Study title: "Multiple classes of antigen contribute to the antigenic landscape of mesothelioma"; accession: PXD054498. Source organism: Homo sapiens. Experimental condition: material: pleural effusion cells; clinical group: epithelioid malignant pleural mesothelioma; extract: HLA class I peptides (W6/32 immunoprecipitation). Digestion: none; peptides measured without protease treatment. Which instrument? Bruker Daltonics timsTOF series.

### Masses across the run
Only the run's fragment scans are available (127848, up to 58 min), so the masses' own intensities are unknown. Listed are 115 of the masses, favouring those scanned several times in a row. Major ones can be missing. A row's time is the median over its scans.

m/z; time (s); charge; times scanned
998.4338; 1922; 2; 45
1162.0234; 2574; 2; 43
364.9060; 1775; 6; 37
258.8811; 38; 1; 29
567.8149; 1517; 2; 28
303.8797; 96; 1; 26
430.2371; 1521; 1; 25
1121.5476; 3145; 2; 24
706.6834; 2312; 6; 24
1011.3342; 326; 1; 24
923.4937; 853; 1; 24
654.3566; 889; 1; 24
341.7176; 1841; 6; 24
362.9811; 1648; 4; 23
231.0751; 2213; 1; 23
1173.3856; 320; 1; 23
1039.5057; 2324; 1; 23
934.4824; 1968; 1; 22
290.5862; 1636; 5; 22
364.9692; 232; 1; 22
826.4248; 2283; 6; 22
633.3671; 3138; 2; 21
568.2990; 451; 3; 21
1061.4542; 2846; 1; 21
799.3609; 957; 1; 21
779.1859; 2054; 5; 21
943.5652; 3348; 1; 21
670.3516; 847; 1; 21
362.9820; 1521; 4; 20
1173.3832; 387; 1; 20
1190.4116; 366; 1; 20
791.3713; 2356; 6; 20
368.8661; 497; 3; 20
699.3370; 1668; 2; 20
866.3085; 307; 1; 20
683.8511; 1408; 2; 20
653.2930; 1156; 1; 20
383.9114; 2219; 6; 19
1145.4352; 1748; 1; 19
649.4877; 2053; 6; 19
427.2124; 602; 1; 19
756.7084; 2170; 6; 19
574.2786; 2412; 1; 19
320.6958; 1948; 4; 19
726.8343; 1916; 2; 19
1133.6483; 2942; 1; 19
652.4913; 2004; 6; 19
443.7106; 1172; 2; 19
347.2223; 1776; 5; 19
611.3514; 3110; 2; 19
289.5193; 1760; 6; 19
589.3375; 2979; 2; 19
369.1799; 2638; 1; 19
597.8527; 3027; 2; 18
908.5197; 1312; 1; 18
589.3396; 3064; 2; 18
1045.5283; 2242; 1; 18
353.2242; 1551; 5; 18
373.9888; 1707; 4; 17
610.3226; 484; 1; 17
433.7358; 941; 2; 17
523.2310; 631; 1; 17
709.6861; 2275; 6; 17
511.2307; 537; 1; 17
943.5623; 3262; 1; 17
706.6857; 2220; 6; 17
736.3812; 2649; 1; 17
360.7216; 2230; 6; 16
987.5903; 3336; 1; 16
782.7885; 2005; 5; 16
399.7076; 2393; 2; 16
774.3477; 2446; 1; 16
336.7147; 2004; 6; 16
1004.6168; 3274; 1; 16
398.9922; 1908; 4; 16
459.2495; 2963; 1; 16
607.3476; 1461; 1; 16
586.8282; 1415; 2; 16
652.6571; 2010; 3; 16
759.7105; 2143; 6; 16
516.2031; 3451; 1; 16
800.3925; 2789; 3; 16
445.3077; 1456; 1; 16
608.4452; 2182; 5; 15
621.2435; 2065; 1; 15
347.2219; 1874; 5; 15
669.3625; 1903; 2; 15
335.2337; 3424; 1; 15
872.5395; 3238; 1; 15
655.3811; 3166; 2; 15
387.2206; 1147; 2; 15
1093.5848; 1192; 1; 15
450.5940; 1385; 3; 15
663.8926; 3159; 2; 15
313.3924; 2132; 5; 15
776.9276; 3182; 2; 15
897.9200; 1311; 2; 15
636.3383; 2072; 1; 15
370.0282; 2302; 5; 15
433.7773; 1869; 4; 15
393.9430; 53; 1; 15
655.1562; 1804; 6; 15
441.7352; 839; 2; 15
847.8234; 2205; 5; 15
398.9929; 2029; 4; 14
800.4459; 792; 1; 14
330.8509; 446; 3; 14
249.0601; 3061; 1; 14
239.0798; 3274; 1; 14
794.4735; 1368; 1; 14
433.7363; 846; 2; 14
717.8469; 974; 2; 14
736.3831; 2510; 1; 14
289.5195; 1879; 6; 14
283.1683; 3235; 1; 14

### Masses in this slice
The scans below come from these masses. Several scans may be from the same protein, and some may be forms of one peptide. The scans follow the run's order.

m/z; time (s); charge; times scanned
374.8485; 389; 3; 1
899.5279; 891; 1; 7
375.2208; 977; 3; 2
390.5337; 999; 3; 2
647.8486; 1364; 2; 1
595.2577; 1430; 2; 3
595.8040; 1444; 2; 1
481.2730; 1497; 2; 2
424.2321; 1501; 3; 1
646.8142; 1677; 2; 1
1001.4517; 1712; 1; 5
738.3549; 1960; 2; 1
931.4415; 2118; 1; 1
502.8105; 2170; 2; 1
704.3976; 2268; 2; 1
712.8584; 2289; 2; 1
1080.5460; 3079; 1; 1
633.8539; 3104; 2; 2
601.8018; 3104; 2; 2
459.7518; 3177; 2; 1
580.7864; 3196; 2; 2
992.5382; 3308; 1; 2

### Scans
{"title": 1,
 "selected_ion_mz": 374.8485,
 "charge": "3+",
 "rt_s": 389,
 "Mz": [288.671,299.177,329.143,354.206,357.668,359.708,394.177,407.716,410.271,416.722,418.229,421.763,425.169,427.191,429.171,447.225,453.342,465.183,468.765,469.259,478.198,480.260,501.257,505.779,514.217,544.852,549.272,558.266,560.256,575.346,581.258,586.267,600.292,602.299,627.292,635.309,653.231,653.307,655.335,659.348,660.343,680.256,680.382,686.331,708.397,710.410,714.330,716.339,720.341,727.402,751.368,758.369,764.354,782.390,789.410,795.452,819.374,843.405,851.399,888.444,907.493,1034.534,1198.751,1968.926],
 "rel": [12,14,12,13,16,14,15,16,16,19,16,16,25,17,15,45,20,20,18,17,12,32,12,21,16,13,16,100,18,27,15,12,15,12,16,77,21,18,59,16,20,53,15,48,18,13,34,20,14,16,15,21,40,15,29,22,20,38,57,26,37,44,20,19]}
Peak annotations: none made
Peptide: none found

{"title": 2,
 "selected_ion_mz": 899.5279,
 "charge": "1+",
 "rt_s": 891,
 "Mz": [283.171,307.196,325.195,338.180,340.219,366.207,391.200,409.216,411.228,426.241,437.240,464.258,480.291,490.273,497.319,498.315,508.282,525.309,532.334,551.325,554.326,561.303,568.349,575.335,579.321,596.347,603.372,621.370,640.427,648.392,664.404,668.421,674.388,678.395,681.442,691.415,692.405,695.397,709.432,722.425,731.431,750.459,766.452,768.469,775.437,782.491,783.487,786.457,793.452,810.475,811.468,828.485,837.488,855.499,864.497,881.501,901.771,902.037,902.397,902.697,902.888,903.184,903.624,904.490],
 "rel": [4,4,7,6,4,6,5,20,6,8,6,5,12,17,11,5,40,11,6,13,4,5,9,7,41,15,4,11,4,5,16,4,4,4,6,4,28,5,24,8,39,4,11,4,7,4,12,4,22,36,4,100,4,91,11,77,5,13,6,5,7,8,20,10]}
Peak annotations:
| m/z | ion |
|---|---|
| 575.335 | y6+ |
| 731.431 | y7+ +R |
| 828.485 | y8+ +P |
| 325.195 | b3+ +APR |
| 426.241 | b4+ +T |
| 525.309 | b5+ +V |
| 596.347 | b6+ +A |
| 709.432 | b7+ +L |
| 810.475 | b8+ +T |
| 409.216 | b4-NH3+ |
| 508.282 | b5-NH3+ |
| 579.321 | b6-NH3+ |
| 691.415 | b7-H2O+ |
| 692.405 | b7-NH3+ |
| 793.452 | b8-NH3+ |
| 497.319 | a5+ |
| 568.349 | a6+ |
| 681.442 | a7+ |
| 782.491 | a8+ |
| 498.315 | a5+ iso1 |
| 811.468 | b8+ iso1 |
Peptide: APRTVALTA (confidence 0.99)
From: HLA class II histocompatibility antigen, DP beta 1 chain (HLA-DPB1, P04440)

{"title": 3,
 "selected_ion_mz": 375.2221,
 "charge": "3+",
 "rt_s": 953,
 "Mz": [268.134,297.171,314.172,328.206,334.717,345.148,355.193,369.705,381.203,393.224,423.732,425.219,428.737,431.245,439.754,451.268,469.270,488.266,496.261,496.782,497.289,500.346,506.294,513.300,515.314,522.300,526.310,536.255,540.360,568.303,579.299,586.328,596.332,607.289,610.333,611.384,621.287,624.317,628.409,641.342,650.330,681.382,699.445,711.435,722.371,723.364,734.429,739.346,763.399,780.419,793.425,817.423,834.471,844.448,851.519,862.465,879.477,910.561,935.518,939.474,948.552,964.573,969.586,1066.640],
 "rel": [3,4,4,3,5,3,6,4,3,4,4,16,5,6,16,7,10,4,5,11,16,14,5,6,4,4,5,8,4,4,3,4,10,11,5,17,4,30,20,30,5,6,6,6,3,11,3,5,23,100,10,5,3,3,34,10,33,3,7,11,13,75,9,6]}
Peak annotations:
| m/z | ion |
|---|---|
| 500.346 | y4+ |
| 628.409 | y5+ +Q |
| 699.445 | y6+ +A |
| 969.586 | y8+ +RN |
| 1066.640 | y9+ +P |
| 425.219 | b4+ |
| 496.261 | b5+ +A |
| 624.317 | b6+ +Q |
| 780.419 | b7+ +R |
| 879.477 | b8+ +V |
| 496.782 | b9++ +L |
| 611.384 | y5-NH3+ |
| 607.289 | b6-NH3+ |
| 763.399 | b7-NH3+ |
| 862.465 | b8-NH3+ |
| 431.245 | b8-H2O++ |
| 488.266 | b9-NH3++ |
Peptide: GPRNAQRVLL (confidence 0.99)
From: Mitofusin-1 (MFN1, Q8IWA4)

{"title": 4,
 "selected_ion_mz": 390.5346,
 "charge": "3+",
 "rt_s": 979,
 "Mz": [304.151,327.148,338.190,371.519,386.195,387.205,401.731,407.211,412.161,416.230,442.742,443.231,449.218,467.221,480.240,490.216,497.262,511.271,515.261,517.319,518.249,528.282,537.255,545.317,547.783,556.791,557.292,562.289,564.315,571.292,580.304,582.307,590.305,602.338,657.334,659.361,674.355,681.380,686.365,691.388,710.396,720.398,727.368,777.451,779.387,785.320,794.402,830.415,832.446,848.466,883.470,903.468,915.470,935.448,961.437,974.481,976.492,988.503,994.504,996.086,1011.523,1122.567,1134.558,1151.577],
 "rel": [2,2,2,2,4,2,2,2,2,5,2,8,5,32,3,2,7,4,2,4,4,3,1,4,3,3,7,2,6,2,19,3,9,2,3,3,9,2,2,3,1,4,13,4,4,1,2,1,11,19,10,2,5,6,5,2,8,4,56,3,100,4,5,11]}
Peak annotations:
| m/z | ion |
|---|---|
| 467.221 | y3+ +ERY |
| 580.304 | y4+ +L |
| 727.368 | y5+ +F |
| 883.470 | y6+ +R |
| 1011.523 | y7+ +Q |
| 556.791 | y8++ +T |
| 443.231 | b4+ |
| 590.305 | b5+ +F |
| 988.503 | b8+ +LER |
| 449.218 | y3-H2O+ |
| 562.289 | y4-H2O+ |
| 994.504 | y7-NH3+ |
| 497.262 | y7-H2O++ |
| 547.783 | y8-H2O++ |
| 686.365 | b6-NH3+ |
| 545.317 | int. QRFL |
Peptide: GTQRFLERY (confidence 0.99)
From: HLA class II histocompatibility antigen, DP beta 1 chain (HLA-DPB1, P04440)

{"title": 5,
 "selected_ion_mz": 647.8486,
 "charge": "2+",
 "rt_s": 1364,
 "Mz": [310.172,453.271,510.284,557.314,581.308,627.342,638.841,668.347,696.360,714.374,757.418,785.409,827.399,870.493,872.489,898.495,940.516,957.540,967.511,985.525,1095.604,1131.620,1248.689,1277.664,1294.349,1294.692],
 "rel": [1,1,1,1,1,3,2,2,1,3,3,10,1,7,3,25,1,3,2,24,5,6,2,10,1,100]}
Peak annotations:
| m/z | ion |
|---|---|
| 310.172 | y2+ +KY |
| 510.284 | y4+ +LS |
| 668.347 | y6+ +SA |
| 627.342 | b5+ |
| 714.374 | b6+ +S |
| 785.409 | b7+ +A |
| 898.495 | b8+ +L |
| 985.525 | b9+ +S |
| 557.314 | b10++ +K |
| 696.360 | b6-H2O+ |
| 967.511 | b9-H2O+ |
| 1095.604 | b10-H2O+ |
| 757.418 | a7+ |
| 870.493 | a8+ |
| 957.540 | a9+ |
| 638.841 | p-H2O++ |
| 1294.692 | p+ |
Peptide: RLLEDSALSKY (confidence 0.99)
From: SWI/SNF-related matrix-associated actin-dependent regulator of chromatin subfamily D member 1 (SMARCD1, Q96GM5)

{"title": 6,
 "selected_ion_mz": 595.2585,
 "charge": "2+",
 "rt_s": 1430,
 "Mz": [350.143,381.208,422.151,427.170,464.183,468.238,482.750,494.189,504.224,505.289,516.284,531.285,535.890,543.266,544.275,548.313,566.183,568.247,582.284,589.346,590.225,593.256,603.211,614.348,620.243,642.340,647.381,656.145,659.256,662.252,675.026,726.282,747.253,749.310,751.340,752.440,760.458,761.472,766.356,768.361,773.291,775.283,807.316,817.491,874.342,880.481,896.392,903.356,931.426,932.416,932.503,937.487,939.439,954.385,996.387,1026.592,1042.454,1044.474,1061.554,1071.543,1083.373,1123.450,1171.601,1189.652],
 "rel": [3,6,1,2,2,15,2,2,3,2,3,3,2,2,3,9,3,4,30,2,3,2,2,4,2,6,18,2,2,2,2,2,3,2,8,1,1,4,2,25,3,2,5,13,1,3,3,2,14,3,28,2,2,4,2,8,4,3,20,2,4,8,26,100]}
Peak annotations:
| m/z | ion |
|---|---|
| 381.208 | y3+ +SKF |
| 468.238 | y4+ +S |
| 582.284 | y5+ +N |
| 768.361 | y6+ +W |
| 931.426 | y7+ +Y |
| 422.151 | b3+ +EEY |
| 751.340 | y6-NH3+ |
| 1042.454 | y8-H2O+ |
| 590.225 | b4-H2O+ |
| 464.183 | int. YWN |
| 932.416 | y7+ iso1 |
Peptide: EEYWNSSKF (confidence 0.99)
From: Spermatogenesis-defective protein 39 homolog (VIPAS39, Q9H9C1)

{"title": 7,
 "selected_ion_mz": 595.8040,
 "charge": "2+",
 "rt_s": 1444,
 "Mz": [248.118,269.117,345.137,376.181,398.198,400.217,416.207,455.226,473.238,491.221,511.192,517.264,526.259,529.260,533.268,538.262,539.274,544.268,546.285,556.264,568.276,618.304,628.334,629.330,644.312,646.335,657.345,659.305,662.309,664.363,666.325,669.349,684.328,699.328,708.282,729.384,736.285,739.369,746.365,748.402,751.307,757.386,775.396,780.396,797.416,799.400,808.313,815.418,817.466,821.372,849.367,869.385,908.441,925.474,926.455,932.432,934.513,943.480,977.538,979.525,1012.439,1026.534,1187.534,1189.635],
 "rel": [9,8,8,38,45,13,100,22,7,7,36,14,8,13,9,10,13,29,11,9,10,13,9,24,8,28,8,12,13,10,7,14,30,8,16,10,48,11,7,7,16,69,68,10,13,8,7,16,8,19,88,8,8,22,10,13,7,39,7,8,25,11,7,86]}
Peak annotations: none made
Peptide: no confident match

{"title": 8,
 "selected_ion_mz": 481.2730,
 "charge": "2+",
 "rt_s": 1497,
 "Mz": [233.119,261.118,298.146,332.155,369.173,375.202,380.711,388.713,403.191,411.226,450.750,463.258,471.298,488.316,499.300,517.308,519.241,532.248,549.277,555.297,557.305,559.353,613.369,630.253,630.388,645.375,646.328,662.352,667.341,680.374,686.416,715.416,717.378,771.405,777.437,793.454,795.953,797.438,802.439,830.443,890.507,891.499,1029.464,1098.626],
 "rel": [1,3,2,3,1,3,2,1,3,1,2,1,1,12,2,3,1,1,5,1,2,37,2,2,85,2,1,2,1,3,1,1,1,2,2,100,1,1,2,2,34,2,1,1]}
Peak annotations:
| m/z | ion |
|---|---|
| 488.316 | y4+ |
| 559.353 | y5+ +A |
| 630.388 | y6+ +A |
| 793.454 | y7+ +Y |
| 890.507 | y8+ +P |
| 332.155 | b3+ +APY |
| 403.191 | b4+ +A |
| 717.378 | b7+ +ASR |
| 830.443 | b8+ +L |
| 471.298 | y4-NH3+ |
| 613.369 | y6-NH3+ |
| 388.713 | y7-NH3++ |
| 375.202 | a4+ |
| 261.118 | int. PY |
| 646.328 | int. PYAASR |
| 891.499 | y8+ iso1 |
Peptide: APYAASRLL (confidence 0.99)
From: Y+L amino acid transporter 1 (SLC7A7, Q9UM01)

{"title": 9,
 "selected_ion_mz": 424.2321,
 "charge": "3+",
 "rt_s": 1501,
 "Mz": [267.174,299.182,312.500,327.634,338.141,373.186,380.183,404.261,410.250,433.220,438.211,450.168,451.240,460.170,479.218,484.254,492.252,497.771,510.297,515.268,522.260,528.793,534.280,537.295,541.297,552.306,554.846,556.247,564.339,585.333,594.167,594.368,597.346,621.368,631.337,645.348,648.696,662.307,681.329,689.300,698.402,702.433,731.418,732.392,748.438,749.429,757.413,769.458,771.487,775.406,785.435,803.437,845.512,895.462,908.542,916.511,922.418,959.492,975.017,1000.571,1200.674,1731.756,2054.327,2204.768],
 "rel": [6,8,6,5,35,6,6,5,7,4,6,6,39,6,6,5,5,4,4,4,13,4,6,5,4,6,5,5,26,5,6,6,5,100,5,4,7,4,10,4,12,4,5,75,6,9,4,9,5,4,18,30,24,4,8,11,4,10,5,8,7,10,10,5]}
Peak annotations:
| m/z | ion |
|---|---|
| 564.339 | y4+ |
| 621.368 | y5+ +G |
| 749.429 | y6+ +Q |
| 338.141 | b3+ +AEH |
| 451.240 | b4+ +I |
| 522.260 | b5+ +A |
| 732.392 | y6-NH3+ |
| 803.437 | y7-NH3+ |
| 916.511 | y8-NH3+ |
| 433.220 | b4-H2O+ |
| 959.492 | b9-NH3+ |
| 380.183 | int. EHI |
Peptide: AEHIAQGLRLY (confidence 0.99)
From: Tyrosine-protein kinase BTK (BTK, Q06187)

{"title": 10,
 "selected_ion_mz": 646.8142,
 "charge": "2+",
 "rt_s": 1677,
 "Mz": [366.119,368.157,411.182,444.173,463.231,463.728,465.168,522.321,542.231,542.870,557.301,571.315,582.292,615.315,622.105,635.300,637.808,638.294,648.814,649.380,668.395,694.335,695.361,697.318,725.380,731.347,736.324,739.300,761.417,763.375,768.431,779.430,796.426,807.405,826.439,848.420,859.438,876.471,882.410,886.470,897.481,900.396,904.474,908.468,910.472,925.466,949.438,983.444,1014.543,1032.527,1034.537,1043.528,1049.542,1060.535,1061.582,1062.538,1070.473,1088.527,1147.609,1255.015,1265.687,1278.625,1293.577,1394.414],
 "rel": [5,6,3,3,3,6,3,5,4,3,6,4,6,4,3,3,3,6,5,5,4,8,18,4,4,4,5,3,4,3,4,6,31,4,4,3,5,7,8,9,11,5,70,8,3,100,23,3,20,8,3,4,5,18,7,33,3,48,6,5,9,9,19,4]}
Peak annotations:
| m/z | ion |
|---|---|
| 368.157 | y2+ +YW |
| 736.324 | y6+ |
| 949.438 | y8+ +GR |
| 1062.538 | y9+ +L |
| 557.301 | b5+ |
| 725.380 | b7+ +PA |
| 796.426 | b8+ +A |
| 925.466 | b9+ +E |
| 463.231 | b9++ |
| 1088.527 | b10+ +Y |
| 768.431 | a8+ |
| 897.481 | a9+ |
| 1060.535 | a10+ |
| 637.808 | p-H2O++ |
| 638.294 | p-NH3++ |
Peptide: TELGRPAAEYW (confidence 0.99)
From: HLA class II histocompatibility antigen, DP beta 1 chain (HLA-DPB1, P04440)

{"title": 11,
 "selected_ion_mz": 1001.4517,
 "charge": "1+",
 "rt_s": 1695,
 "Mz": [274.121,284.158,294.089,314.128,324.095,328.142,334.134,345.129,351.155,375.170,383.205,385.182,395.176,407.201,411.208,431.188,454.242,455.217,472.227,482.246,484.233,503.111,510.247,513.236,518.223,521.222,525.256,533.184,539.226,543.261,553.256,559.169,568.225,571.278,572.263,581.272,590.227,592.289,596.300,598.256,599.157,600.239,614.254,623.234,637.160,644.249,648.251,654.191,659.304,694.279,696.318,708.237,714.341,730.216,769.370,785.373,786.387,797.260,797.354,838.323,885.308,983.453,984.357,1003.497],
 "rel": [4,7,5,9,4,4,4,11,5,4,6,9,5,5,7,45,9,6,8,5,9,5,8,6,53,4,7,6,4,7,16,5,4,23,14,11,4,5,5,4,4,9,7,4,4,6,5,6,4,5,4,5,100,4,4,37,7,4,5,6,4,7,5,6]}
Peak annotations:
| m/z | ion |
|---|---|
| 334.134 | y2+ +EW |
| 431.188 | y3+ +P |
| 518.223 | y4+ +S |
| 714.341 | y6+ +PV |
| 785.373 | y7+ +A |
| 385.182 | b4+ |
| 484.233 | b5+ +V |
| 571.278 | b6+ +S |
| 797.354 | b8+ +PE |
| 696.318 | y6-H2O+ |
| 553.256 | b6-H2O+ |
| 769.370 | a8+ |
| 983.453 | p-H2O+ |
| 284.158 | int. PVS |
| 314.128 | int. SPE |
| 510.247 | int. PVSPE |
| 786.387 | y7+ iso1 |
Peptide: SEAPVSPEW (confidence 0.99)
From: Transcription factor HIVEP2 (HIVEP2, P31629)

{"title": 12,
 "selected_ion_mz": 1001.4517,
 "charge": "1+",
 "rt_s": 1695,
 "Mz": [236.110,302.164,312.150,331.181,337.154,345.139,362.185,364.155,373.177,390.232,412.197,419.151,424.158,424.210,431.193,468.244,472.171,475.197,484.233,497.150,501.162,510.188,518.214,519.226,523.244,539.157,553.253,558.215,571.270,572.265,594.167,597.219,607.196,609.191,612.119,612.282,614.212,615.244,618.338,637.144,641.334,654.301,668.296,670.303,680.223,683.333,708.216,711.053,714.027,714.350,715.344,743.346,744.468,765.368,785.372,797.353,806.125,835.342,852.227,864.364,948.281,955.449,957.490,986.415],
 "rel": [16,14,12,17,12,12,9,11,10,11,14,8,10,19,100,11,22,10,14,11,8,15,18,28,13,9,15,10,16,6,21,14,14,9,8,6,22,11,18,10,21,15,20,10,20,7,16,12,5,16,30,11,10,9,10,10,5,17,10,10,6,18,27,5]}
Same precursor as scan 11 and at about the same time. Shared peaks include that scan's b5+, b6+, b8+, y3+, y4+, y6+ and y7+.
Peak annotations:
| m/z | ion |
|---|---|
| 431.193 | y3+ +PEW |
| 518.214 | y4+ +S |
| 714.350 | y6+ +PV |
| 785.372 | y7+ +A |
| 484.233 | b5+ |
| 571.270 | b6+ +S |
| 668.296 | b7+ +P |
| 797.353 | b8+ +E |
| 553.253 | b6-H2O+ |
| 572.265 | b6+ iso1 |
Peptide: SEAPVSPEW (confidence 0.65); LAPSDSPEW (confidence 0.35)
From: Transcription factor HIVEP2 (HIVEP2, P31629), if the peptide is right

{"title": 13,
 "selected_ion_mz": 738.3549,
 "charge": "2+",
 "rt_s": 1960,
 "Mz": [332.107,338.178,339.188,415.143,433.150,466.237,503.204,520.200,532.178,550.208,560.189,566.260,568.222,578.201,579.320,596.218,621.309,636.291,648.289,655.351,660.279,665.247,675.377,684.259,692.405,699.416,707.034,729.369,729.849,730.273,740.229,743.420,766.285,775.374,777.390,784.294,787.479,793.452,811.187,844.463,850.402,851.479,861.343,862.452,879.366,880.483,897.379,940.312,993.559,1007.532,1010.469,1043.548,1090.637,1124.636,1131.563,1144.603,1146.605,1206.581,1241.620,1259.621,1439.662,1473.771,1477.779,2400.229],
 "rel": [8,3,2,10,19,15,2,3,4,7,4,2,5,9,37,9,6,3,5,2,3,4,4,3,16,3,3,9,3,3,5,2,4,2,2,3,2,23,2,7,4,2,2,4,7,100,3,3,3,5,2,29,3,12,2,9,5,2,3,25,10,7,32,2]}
Peak annotations:
| m/z | ion |
|---|---|
| 338.178 | y2+ +RY |
| 466.237 | y3+ +Q |
| 579.320 | y4+ +L |
| 692.405 | y5+ +L |
| 793.452 | y6+ +T |
| 880.483 | y7+ +S |
| 1043.548 | y8+ +Y |
| 1144.603 | y9+ +T |
| 1259.621 | y10+ +D |
| 332.107 | b3+ +SED |
| 433.150 | b4+ +T |
| 596.218 | b5+ +Y |
| 784.294 | b7+ +ST |
| 897.379 | b8+ +L |
| 1010.469 | b9+ +L |
| 675.377 | y5-NH3+ |
| 1241.620 | y10-H2O+ |
| 621.309 | y10-H2O++ |
| 415.143 | b4-H2O+ |
| 578.201 | b5-H2O+ |
| 766.285 | b7-H2O+ |
| 879.366 | b8-H2O+ |
| 568.222 | a5+ |
Peptide: SEDTYSTLLQRY (confidence 0.99)
From: Protein FAM193A (FAM193A, P78312)

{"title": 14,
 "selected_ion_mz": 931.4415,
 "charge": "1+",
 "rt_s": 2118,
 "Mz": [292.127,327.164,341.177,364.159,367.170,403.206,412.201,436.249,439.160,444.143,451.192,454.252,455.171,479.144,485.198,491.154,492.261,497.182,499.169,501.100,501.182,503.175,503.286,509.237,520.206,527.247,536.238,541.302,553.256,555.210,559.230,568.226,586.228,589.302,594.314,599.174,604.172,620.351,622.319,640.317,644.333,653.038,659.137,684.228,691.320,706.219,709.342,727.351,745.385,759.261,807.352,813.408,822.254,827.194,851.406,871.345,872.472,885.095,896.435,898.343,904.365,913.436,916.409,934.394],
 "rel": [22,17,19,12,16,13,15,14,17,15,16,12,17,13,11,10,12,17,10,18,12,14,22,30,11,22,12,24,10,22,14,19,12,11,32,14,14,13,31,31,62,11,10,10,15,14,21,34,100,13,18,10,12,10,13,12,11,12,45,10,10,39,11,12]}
Peak annotations:
| m/z | ion |
|---|---|
| 292.127 | y2+ +SW |
| 492.261 | y4+ +SI |
| 745.385 | y7+ +PVG |
| 527.247 | b6+ |
| 640.317 | b7+ +I |
| 727.351 | b8+ +S |
| 509.237 | b6-H2O+ |
| 622.319 | b7-H2O+ |
| 709.342 | b8-H2O+ |
| 913.436 | p-H2O+ |
| 341.177 | int. PVGS |
| 541.302 | int. PVGSIS |
Peptide: GEPVGSISW (confidence 0.99)
From: Spermatogenesis-defective protein 39 homolog (VIPAS39, Q9H9C1)

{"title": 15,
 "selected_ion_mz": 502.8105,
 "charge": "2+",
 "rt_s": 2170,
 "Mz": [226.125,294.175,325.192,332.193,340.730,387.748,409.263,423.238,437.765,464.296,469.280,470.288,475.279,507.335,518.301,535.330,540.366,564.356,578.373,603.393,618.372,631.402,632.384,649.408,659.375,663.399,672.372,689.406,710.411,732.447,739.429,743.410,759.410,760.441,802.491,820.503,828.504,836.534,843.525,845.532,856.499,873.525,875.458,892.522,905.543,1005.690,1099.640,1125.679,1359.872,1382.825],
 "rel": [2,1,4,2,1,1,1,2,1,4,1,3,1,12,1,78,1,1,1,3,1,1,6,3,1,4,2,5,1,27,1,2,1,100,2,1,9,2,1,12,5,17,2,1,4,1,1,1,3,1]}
Peak annotations:
| m/z | ion |
|---|---|
| 470.288 | y4+ |
| 836.534 | y7+ +RPL |
| 325.192 | b3+ +APR |
| 535.330 | b5+ +PL |
| 632.384 | b6+ +P |
| 760.441 | b7+ +Q |
| 873.525 | b8+ +L |
| 663.399 | y6-NH3+ |
| 518.301 | b5-NH3+ |
| 743.410 | b7-NH3+ |
| 856.499 | b8-NH3+ |
| 507.335 | a5+ |
| 732.447 | a7+ |
| 845.532 | a8+ |
| 464.296 | int. PRPL |
| 689.406 | int. PRPLPQ |
Peptide: APRPLPQLL (confidence 0.99)
From: Rho GTPase-activating protein 9 (ARHGAP9, Q9BRR9)

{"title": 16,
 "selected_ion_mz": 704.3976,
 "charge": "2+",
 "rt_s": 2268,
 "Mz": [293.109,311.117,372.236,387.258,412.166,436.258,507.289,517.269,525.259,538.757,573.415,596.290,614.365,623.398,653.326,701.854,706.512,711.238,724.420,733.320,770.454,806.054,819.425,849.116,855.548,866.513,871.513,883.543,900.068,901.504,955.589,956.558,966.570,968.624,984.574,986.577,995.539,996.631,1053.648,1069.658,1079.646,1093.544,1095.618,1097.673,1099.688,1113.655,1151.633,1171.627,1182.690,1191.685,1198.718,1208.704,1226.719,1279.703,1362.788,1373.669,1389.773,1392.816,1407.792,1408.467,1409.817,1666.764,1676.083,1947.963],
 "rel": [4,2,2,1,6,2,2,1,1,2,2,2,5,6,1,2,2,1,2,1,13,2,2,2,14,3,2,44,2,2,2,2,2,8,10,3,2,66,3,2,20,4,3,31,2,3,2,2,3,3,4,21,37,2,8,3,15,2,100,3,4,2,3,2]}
Peak annotations:
| m/z | ion |
|---|---|
| 311.117 | y2+ +EY |
| 412.166 | y3+ +T |
| 525.259 | y4+ +I |
| 995.539 | y8+ |
| 1151.633 | y9+ +R |
| 1279.703 | y10+ +Q |
| 623.398 | b5+ |
| 770.454 | b6+ +F |
| 883.543 | b7+ +I |
| 996.631 | b8+ +I |
| 1097.673 | b9+ +T |
| 1226.719 | b10+ +E |
| 293.109 | y2-H2O+ |
| 866.513 | b7-NH3+ |
| 1079.646 | b9-H2O+ |
| 1208.704 | b10-H2O+ |
| 855.548 | a7+ |
| 968.624 | a8+ |
| 1198.718 | a10+ |
| 1407.792 | p+ |
Peptide: KQRPIFIITEY (confidence 0.99)
From: Tyrosine-protein kinase BTK (BTK, Q06187)

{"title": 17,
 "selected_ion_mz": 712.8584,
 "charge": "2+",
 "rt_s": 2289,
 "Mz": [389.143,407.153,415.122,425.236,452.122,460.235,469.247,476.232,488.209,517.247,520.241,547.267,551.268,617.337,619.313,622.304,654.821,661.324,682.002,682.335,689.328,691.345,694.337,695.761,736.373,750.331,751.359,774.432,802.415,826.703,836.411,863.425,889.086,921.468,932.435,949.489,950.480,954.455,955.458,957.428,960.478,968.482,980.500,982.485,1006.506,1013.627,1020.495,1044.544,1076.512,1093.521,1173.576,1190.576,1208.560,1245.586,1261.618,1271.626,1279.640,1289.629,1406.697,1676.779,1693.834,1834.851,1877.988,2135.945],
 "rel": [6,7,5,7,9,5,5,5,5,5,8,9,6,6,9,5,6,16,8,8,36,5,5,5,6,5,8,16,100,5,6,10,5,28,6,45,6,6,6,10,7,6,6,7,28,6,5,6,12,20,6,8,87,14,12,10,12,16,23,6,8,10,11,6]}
Peak annotations:
| m/z | ion |
|---|---|
| 476.232 | y5+ |
| 736.373 | y7+ +LF |
| 469.247 | b5+ |
| 689.328 | b7+ +GY |
| 802.415 | b8+ +L |
| 949.489 | b9+ +F |
| 1006.506 | b10+ +G |
| 1093.521 | b11+ +S |
| 547.267 | b11++ |
| 1208.560 | b12+ +D |
| 932.435 | b9-NH3+ |
| 1076.512 | b11-NH3+ |
| 1190.576 | b12-H2O+ |
| 1289.629 | b13-H2O+ |
| 407.153 | int. FGSD |
| 950.480 | b9+ iso1 |
Peptide: SPRGAGYLFGSDVV (confidence 0.99)
From: Serine/threonine-protein phosphatase 4 catalytic subunit (PPP4C, P60510)

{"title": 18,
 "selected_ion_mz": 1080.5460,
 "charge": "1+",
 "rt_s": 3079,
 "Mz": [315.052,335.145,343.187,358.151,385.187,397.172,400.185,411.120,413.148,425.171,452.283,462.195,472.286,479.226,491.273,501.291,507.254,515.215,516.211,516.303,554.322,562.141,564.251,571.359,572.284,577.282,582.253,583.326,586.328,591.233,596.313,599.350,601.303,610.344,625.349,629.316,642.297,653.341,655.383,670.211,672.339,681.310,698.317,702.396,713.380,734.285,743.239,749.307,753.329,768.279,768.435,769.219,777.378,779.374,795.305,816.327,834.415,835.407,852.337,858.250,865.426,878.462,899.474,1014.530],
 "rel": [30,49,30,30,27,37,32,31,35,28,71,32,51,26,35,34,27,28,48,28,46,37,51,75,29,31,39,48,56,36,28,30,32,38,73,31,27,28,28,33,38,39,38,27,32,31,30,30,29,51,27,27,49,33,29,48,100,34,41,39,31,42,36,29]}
Peak annotations:
| m/z | ion |
|---|---|
| 425.171 | y3+ +GWY |
| 777.378 | y7+ |
| 834.415 | y8+ +G |
| 599.350 | b6+ |
| 713.380 | b8+ +GG |
| 899.474 | b9+ +W |
| 571.359 | a6+ |
| 835.407 | y8+ iso1 |
Peptide: FVGPVVGGWY (confidence 0.90)
From: Mitochondrial inner membrane protein Mpv17 (MPV17, P39210)

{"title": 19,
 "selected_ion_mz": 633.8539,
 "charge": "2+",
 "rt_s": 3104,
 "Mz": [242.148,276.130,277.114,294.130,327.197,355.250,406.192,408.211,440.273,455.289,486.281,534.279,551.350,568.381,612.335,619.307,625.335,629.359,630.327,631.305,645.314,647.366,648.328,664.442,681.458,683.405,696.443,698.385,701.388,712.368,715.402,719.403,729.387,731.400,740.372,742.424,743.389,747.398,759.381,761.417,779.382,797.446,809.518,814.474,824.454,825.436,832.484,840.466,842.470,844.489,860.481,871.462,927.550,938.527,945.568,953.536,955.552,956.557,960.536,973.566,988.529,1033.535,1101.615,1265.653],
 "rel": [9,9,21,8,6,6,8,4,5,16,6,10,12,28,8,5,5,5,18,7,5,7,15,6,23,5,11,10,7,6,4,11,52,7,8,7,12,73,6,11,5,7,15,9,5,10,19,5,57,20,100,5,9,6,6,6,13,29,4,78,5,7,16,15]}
Peak annotations:
| m/z | ion |
|---|---|
| 406.192 | b3+ +EYL |
| 534.279 | b4+ +K |
| 648.328 | b5+ +N |
| 747.398 | b6+ +V |
| 860.481 | b7+ +L |
| 973.566 | b8+ +L |
| 1101.615 | b9+ +Q |
| 276.130 | y2-H2O+ |
| 277.114 | y2-NH3+ |
| 844.489 | y7-NH3+ |
| 630.327 | b5-H2O+ |
| 631.305 | b5-NH3+ |
| 729.387 | b6-H2O+ |
| 842.470 | b7-H2O+ |
| 955.552 | b8-H2O+ |
| 719.403 | a6+ |
| 832.484 | a7+ |
| 945.568 | a8+ |
| 625.335 | p-NH3++ |
| 242.148 | int. LQ |
| 327.197 | int. NVL |
| 455.289 | int. LKNV |
Peptide: EYLKNVLLQF (confidence 0.99)
From: RANBP2-like and GRIP domain-containing protein 5/6 (RGPD5, Q99666) (or a close relative)

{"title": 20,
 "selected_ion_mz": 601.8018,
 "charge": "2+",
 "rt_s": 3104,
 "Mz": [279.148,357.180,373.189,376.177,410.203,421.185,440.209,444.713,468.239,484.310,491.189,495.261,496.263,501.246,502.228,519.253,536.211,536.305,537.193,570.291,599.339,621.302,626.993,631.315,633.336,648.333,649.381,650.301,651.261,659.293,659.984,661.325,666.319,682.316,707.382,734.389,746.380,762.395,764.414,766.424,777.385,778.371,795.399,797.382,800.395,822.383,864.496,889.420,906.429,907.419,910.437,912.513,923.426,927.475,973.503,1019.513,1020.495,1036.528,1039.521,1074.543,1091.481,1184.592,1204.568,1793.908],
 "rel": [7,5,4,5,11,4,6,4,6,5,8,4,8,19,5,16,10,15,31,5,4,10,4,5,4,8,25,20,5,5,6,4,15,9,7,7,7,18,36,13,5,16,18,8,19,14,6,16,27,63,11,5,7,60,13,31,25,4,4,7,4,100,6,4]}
Peak annotations:
| m/z | ion |
|---|---|
| 536.305 | y4+ |
| 649.381 | y5+ +L |
| 764.414 | y6+ +D |
| 927.475 | y7+ +Y |
| 1074.543 | y8+ +F |
| 795.399 | b6+ |
| 421.185 | b3-H2O+ |
| 536.211 | b4-H2O+ |
| 537.193 | b4-NH3+ |
| 777.385 | b6-H2O+ |
| 778.371 | b6-NH3+ |
| 906.429 | b7-H2O+ |
| 907.419 | b7-NH3+ |
| 1019.513 | b8-H2O+ |
| 1020.495 | b8-NH3+ |
| 484.310 | int. LKEL |
Peptide: QFYDLKELF (confidence 0.99)
From: Serine/threonine-protein phosphatase 4 catalytic subunit (PPP4C, P60510)

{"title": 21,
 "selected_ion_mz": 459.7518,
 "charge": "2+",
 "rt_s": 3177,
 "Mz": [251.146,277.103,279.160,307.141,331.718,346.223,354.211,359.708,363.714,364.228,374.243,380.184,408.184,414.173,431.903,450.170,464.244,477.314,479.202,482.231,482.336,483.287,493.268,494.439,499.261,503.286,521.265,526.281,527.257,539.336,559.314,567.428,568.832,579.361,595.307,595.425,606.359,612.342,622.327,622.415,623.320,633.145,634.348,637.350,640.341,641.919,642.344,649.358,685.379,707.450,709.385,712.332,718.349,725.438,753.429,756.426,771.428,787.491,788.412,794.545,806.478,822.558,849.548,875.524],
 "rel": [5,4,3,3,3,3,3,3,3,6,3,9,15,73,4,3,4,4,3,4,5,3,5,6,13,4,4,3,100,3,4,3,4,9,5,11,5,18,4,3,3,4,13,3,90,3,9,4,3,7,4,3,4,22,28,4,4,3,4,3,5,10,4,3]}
Peak annotations: none made
Peptide: none found

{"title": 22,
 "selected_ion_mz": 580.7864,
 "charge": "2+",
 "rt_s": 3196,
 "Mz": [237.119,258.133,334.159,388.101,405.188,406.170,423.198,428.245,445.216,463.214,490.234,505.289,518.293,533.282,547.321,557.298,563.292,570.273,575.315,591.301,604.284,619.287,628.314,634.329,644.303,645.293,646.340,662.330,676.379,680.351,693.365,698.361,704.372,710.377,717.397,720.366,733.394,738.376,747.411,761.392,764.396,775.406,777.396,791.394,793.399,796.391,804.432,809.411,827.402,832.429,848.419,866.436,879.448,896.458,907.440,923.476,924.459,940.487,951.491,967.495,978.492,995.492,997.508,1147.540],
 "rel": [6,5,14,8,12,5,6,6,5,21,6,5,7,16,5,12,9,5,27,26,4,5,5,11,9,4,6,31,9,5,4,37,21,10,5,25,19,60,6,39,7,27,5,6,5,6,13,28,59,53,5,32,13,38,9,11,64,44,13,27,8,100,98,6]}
Peak annotations:
| m/z | ion |
|---|---|
| 237.119 | y2+ +AF |
| 423.198 | y3+ +W |
| 570.273 | y4+ +F |
| 698.361 | y5+ +K |
| 827.402 | y6+ +E |
| 940.487 | y7+ +L |
| 997.508 | y8+ +G |
| 463.214 | b4+ |
| 591.301 | b5+ +K |
| 738.376 | b6+ +F |
| 924.459 | b7+ +W |
| 995.492 | b8+ +A |
| 405.188 | y3-H2O+ |
| 720.366 | b6-H2O+ |
| 907.440 | b7-NH3+ |
| 710.377 | a6+ |
| 896.458 | a7+ |
| 967.495 | a8+ |
| 428.245 | int. GLEK |
| 518.293 | int. LEKF |
| 533.282 | int. KFWA |
Peptide: YGLEKFWAF (confidence 0.99)
From: La-related protein 1 (LARP1, Q6PKG0)

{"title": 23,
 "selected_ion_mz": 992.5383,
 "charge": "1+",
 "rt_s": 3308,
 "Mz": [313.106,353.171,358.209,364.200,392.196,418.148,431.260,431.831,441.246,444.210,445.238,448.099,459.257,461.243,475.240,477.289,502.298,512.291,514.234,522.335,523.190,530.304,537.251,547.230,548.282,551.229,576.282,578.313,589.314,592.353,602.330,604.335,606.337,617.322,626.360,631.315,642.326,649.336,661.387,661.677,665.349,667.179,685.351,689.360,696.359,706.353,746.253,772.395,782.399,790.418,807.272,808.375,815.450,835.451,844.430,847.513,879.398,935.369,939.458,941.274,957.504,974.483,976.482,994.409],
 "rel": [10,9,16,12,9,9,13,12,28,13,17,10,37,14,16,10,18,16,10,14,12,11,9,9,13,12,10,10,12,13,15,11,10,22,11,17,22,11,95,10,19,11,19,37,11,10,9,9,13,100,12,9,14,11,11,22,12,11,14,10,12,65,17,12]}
Peak annotations:
| m/z | ion |
|---|---|
| 661.387 | y6+ |
| 576.282 | b5+ |
| 689.360 | b6+ +L |
| 790.418 | b7+ +T |
| 772.395 | b7-H2O+ |
| 548.282 | a5+ |
| 358.209 | int. PFL |
| 392.196 | int. FPF |
| 459.257 | int. PFLT |
| 530.304 | int. PFLTA |
| 602.330 | int. PFPFL |
Peptide: SPFPFLTAL (confidence 0.99)
From: RNA polymerase II-associated protein 1 (RPAP1, Q9BWH6)

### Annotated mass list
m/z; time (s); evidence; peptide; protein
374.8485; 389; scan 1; unlabelled; -
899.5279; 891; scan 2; APRTVALTA; HLA-DPB1
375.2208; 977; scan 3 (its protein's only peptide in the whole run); GPRNAQRVLL; MFN1 (rests on one peptide)
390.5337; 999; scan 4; GTQRFLERY; HLA-DPB1
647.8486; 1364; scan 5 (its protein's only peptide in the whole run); RLLEDSALSKY; SMARCD1 (rests on one peptide)
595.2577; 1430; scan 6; EEYWNSSKF; VIPAS39
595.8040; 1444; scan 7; unlabelled; -
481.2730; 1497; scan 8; APYAASRLL; SLC7A7
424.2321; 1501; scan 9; AEHIAQGLRLY; BTK
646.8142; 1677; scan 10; TELGRPAAEYW; HLA-DPB1
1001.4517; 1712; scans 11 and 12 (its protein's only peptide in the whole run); SEAPVSPEW; HIVEP2 (rests on one peptide)
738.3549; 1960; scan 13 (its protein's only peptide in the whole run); SEDTYSTLLQRY; FAM193A (rests on one peptide)
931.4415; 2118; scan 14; GEPVGSISW; VIPAS39
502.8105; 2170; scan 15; APRPLPQLL; ARHGAP9
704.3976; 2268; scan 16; KQRPIFIITEY; BTK
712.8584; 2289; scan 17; SPRGAGYLFGSDVV; PPP4C
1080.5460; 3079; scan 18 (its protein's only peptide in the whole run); FVGPVVGGWY; MPV17 (rests on one peptide)
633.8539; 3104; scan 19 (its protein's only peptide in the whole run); EYLKNVLLQF; RGPD5 (or a close relative) (rests on one peptide)
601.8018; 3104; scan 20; QFYDLKELF; PPP4C
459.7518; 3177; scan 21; unlabelled; -
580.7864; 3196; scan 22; YGLEKFWAF; LARP1
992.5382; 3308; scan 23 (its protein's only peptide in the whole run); SPFPFLTAL; RPAP1 (rests on one peptide)

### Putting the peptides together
- Scans 2, 4 and 10: 3 peptides of HLA class II histocompatibility antigen, DP beta 1 chain (HLA-DPB1, P04440). These scans cover residues 9-17, 49-57 and 78-88 of its 258 residues.
- Scans 6 and 14: 2 peptides of Spermatogenesis-defective protein 39 homolog (VIPAS39, Q9H9C1). These scans cover residues 9-17 and 61-69 of its 493 residues.
- Scans 9 and 16: 2 peptides of Tyrosine-protein kinase BTK (BTK, Q06187). These scans cover residues 466-476 and 607-617 of its 659 residues.
- Scans 17 and 20: 2 peptides of Serine/threonine-protein phosphatase 4 catalytic subunit (PPP4C, P60510). These scans cover residues 58-66 and 209-222 of its 307 residues.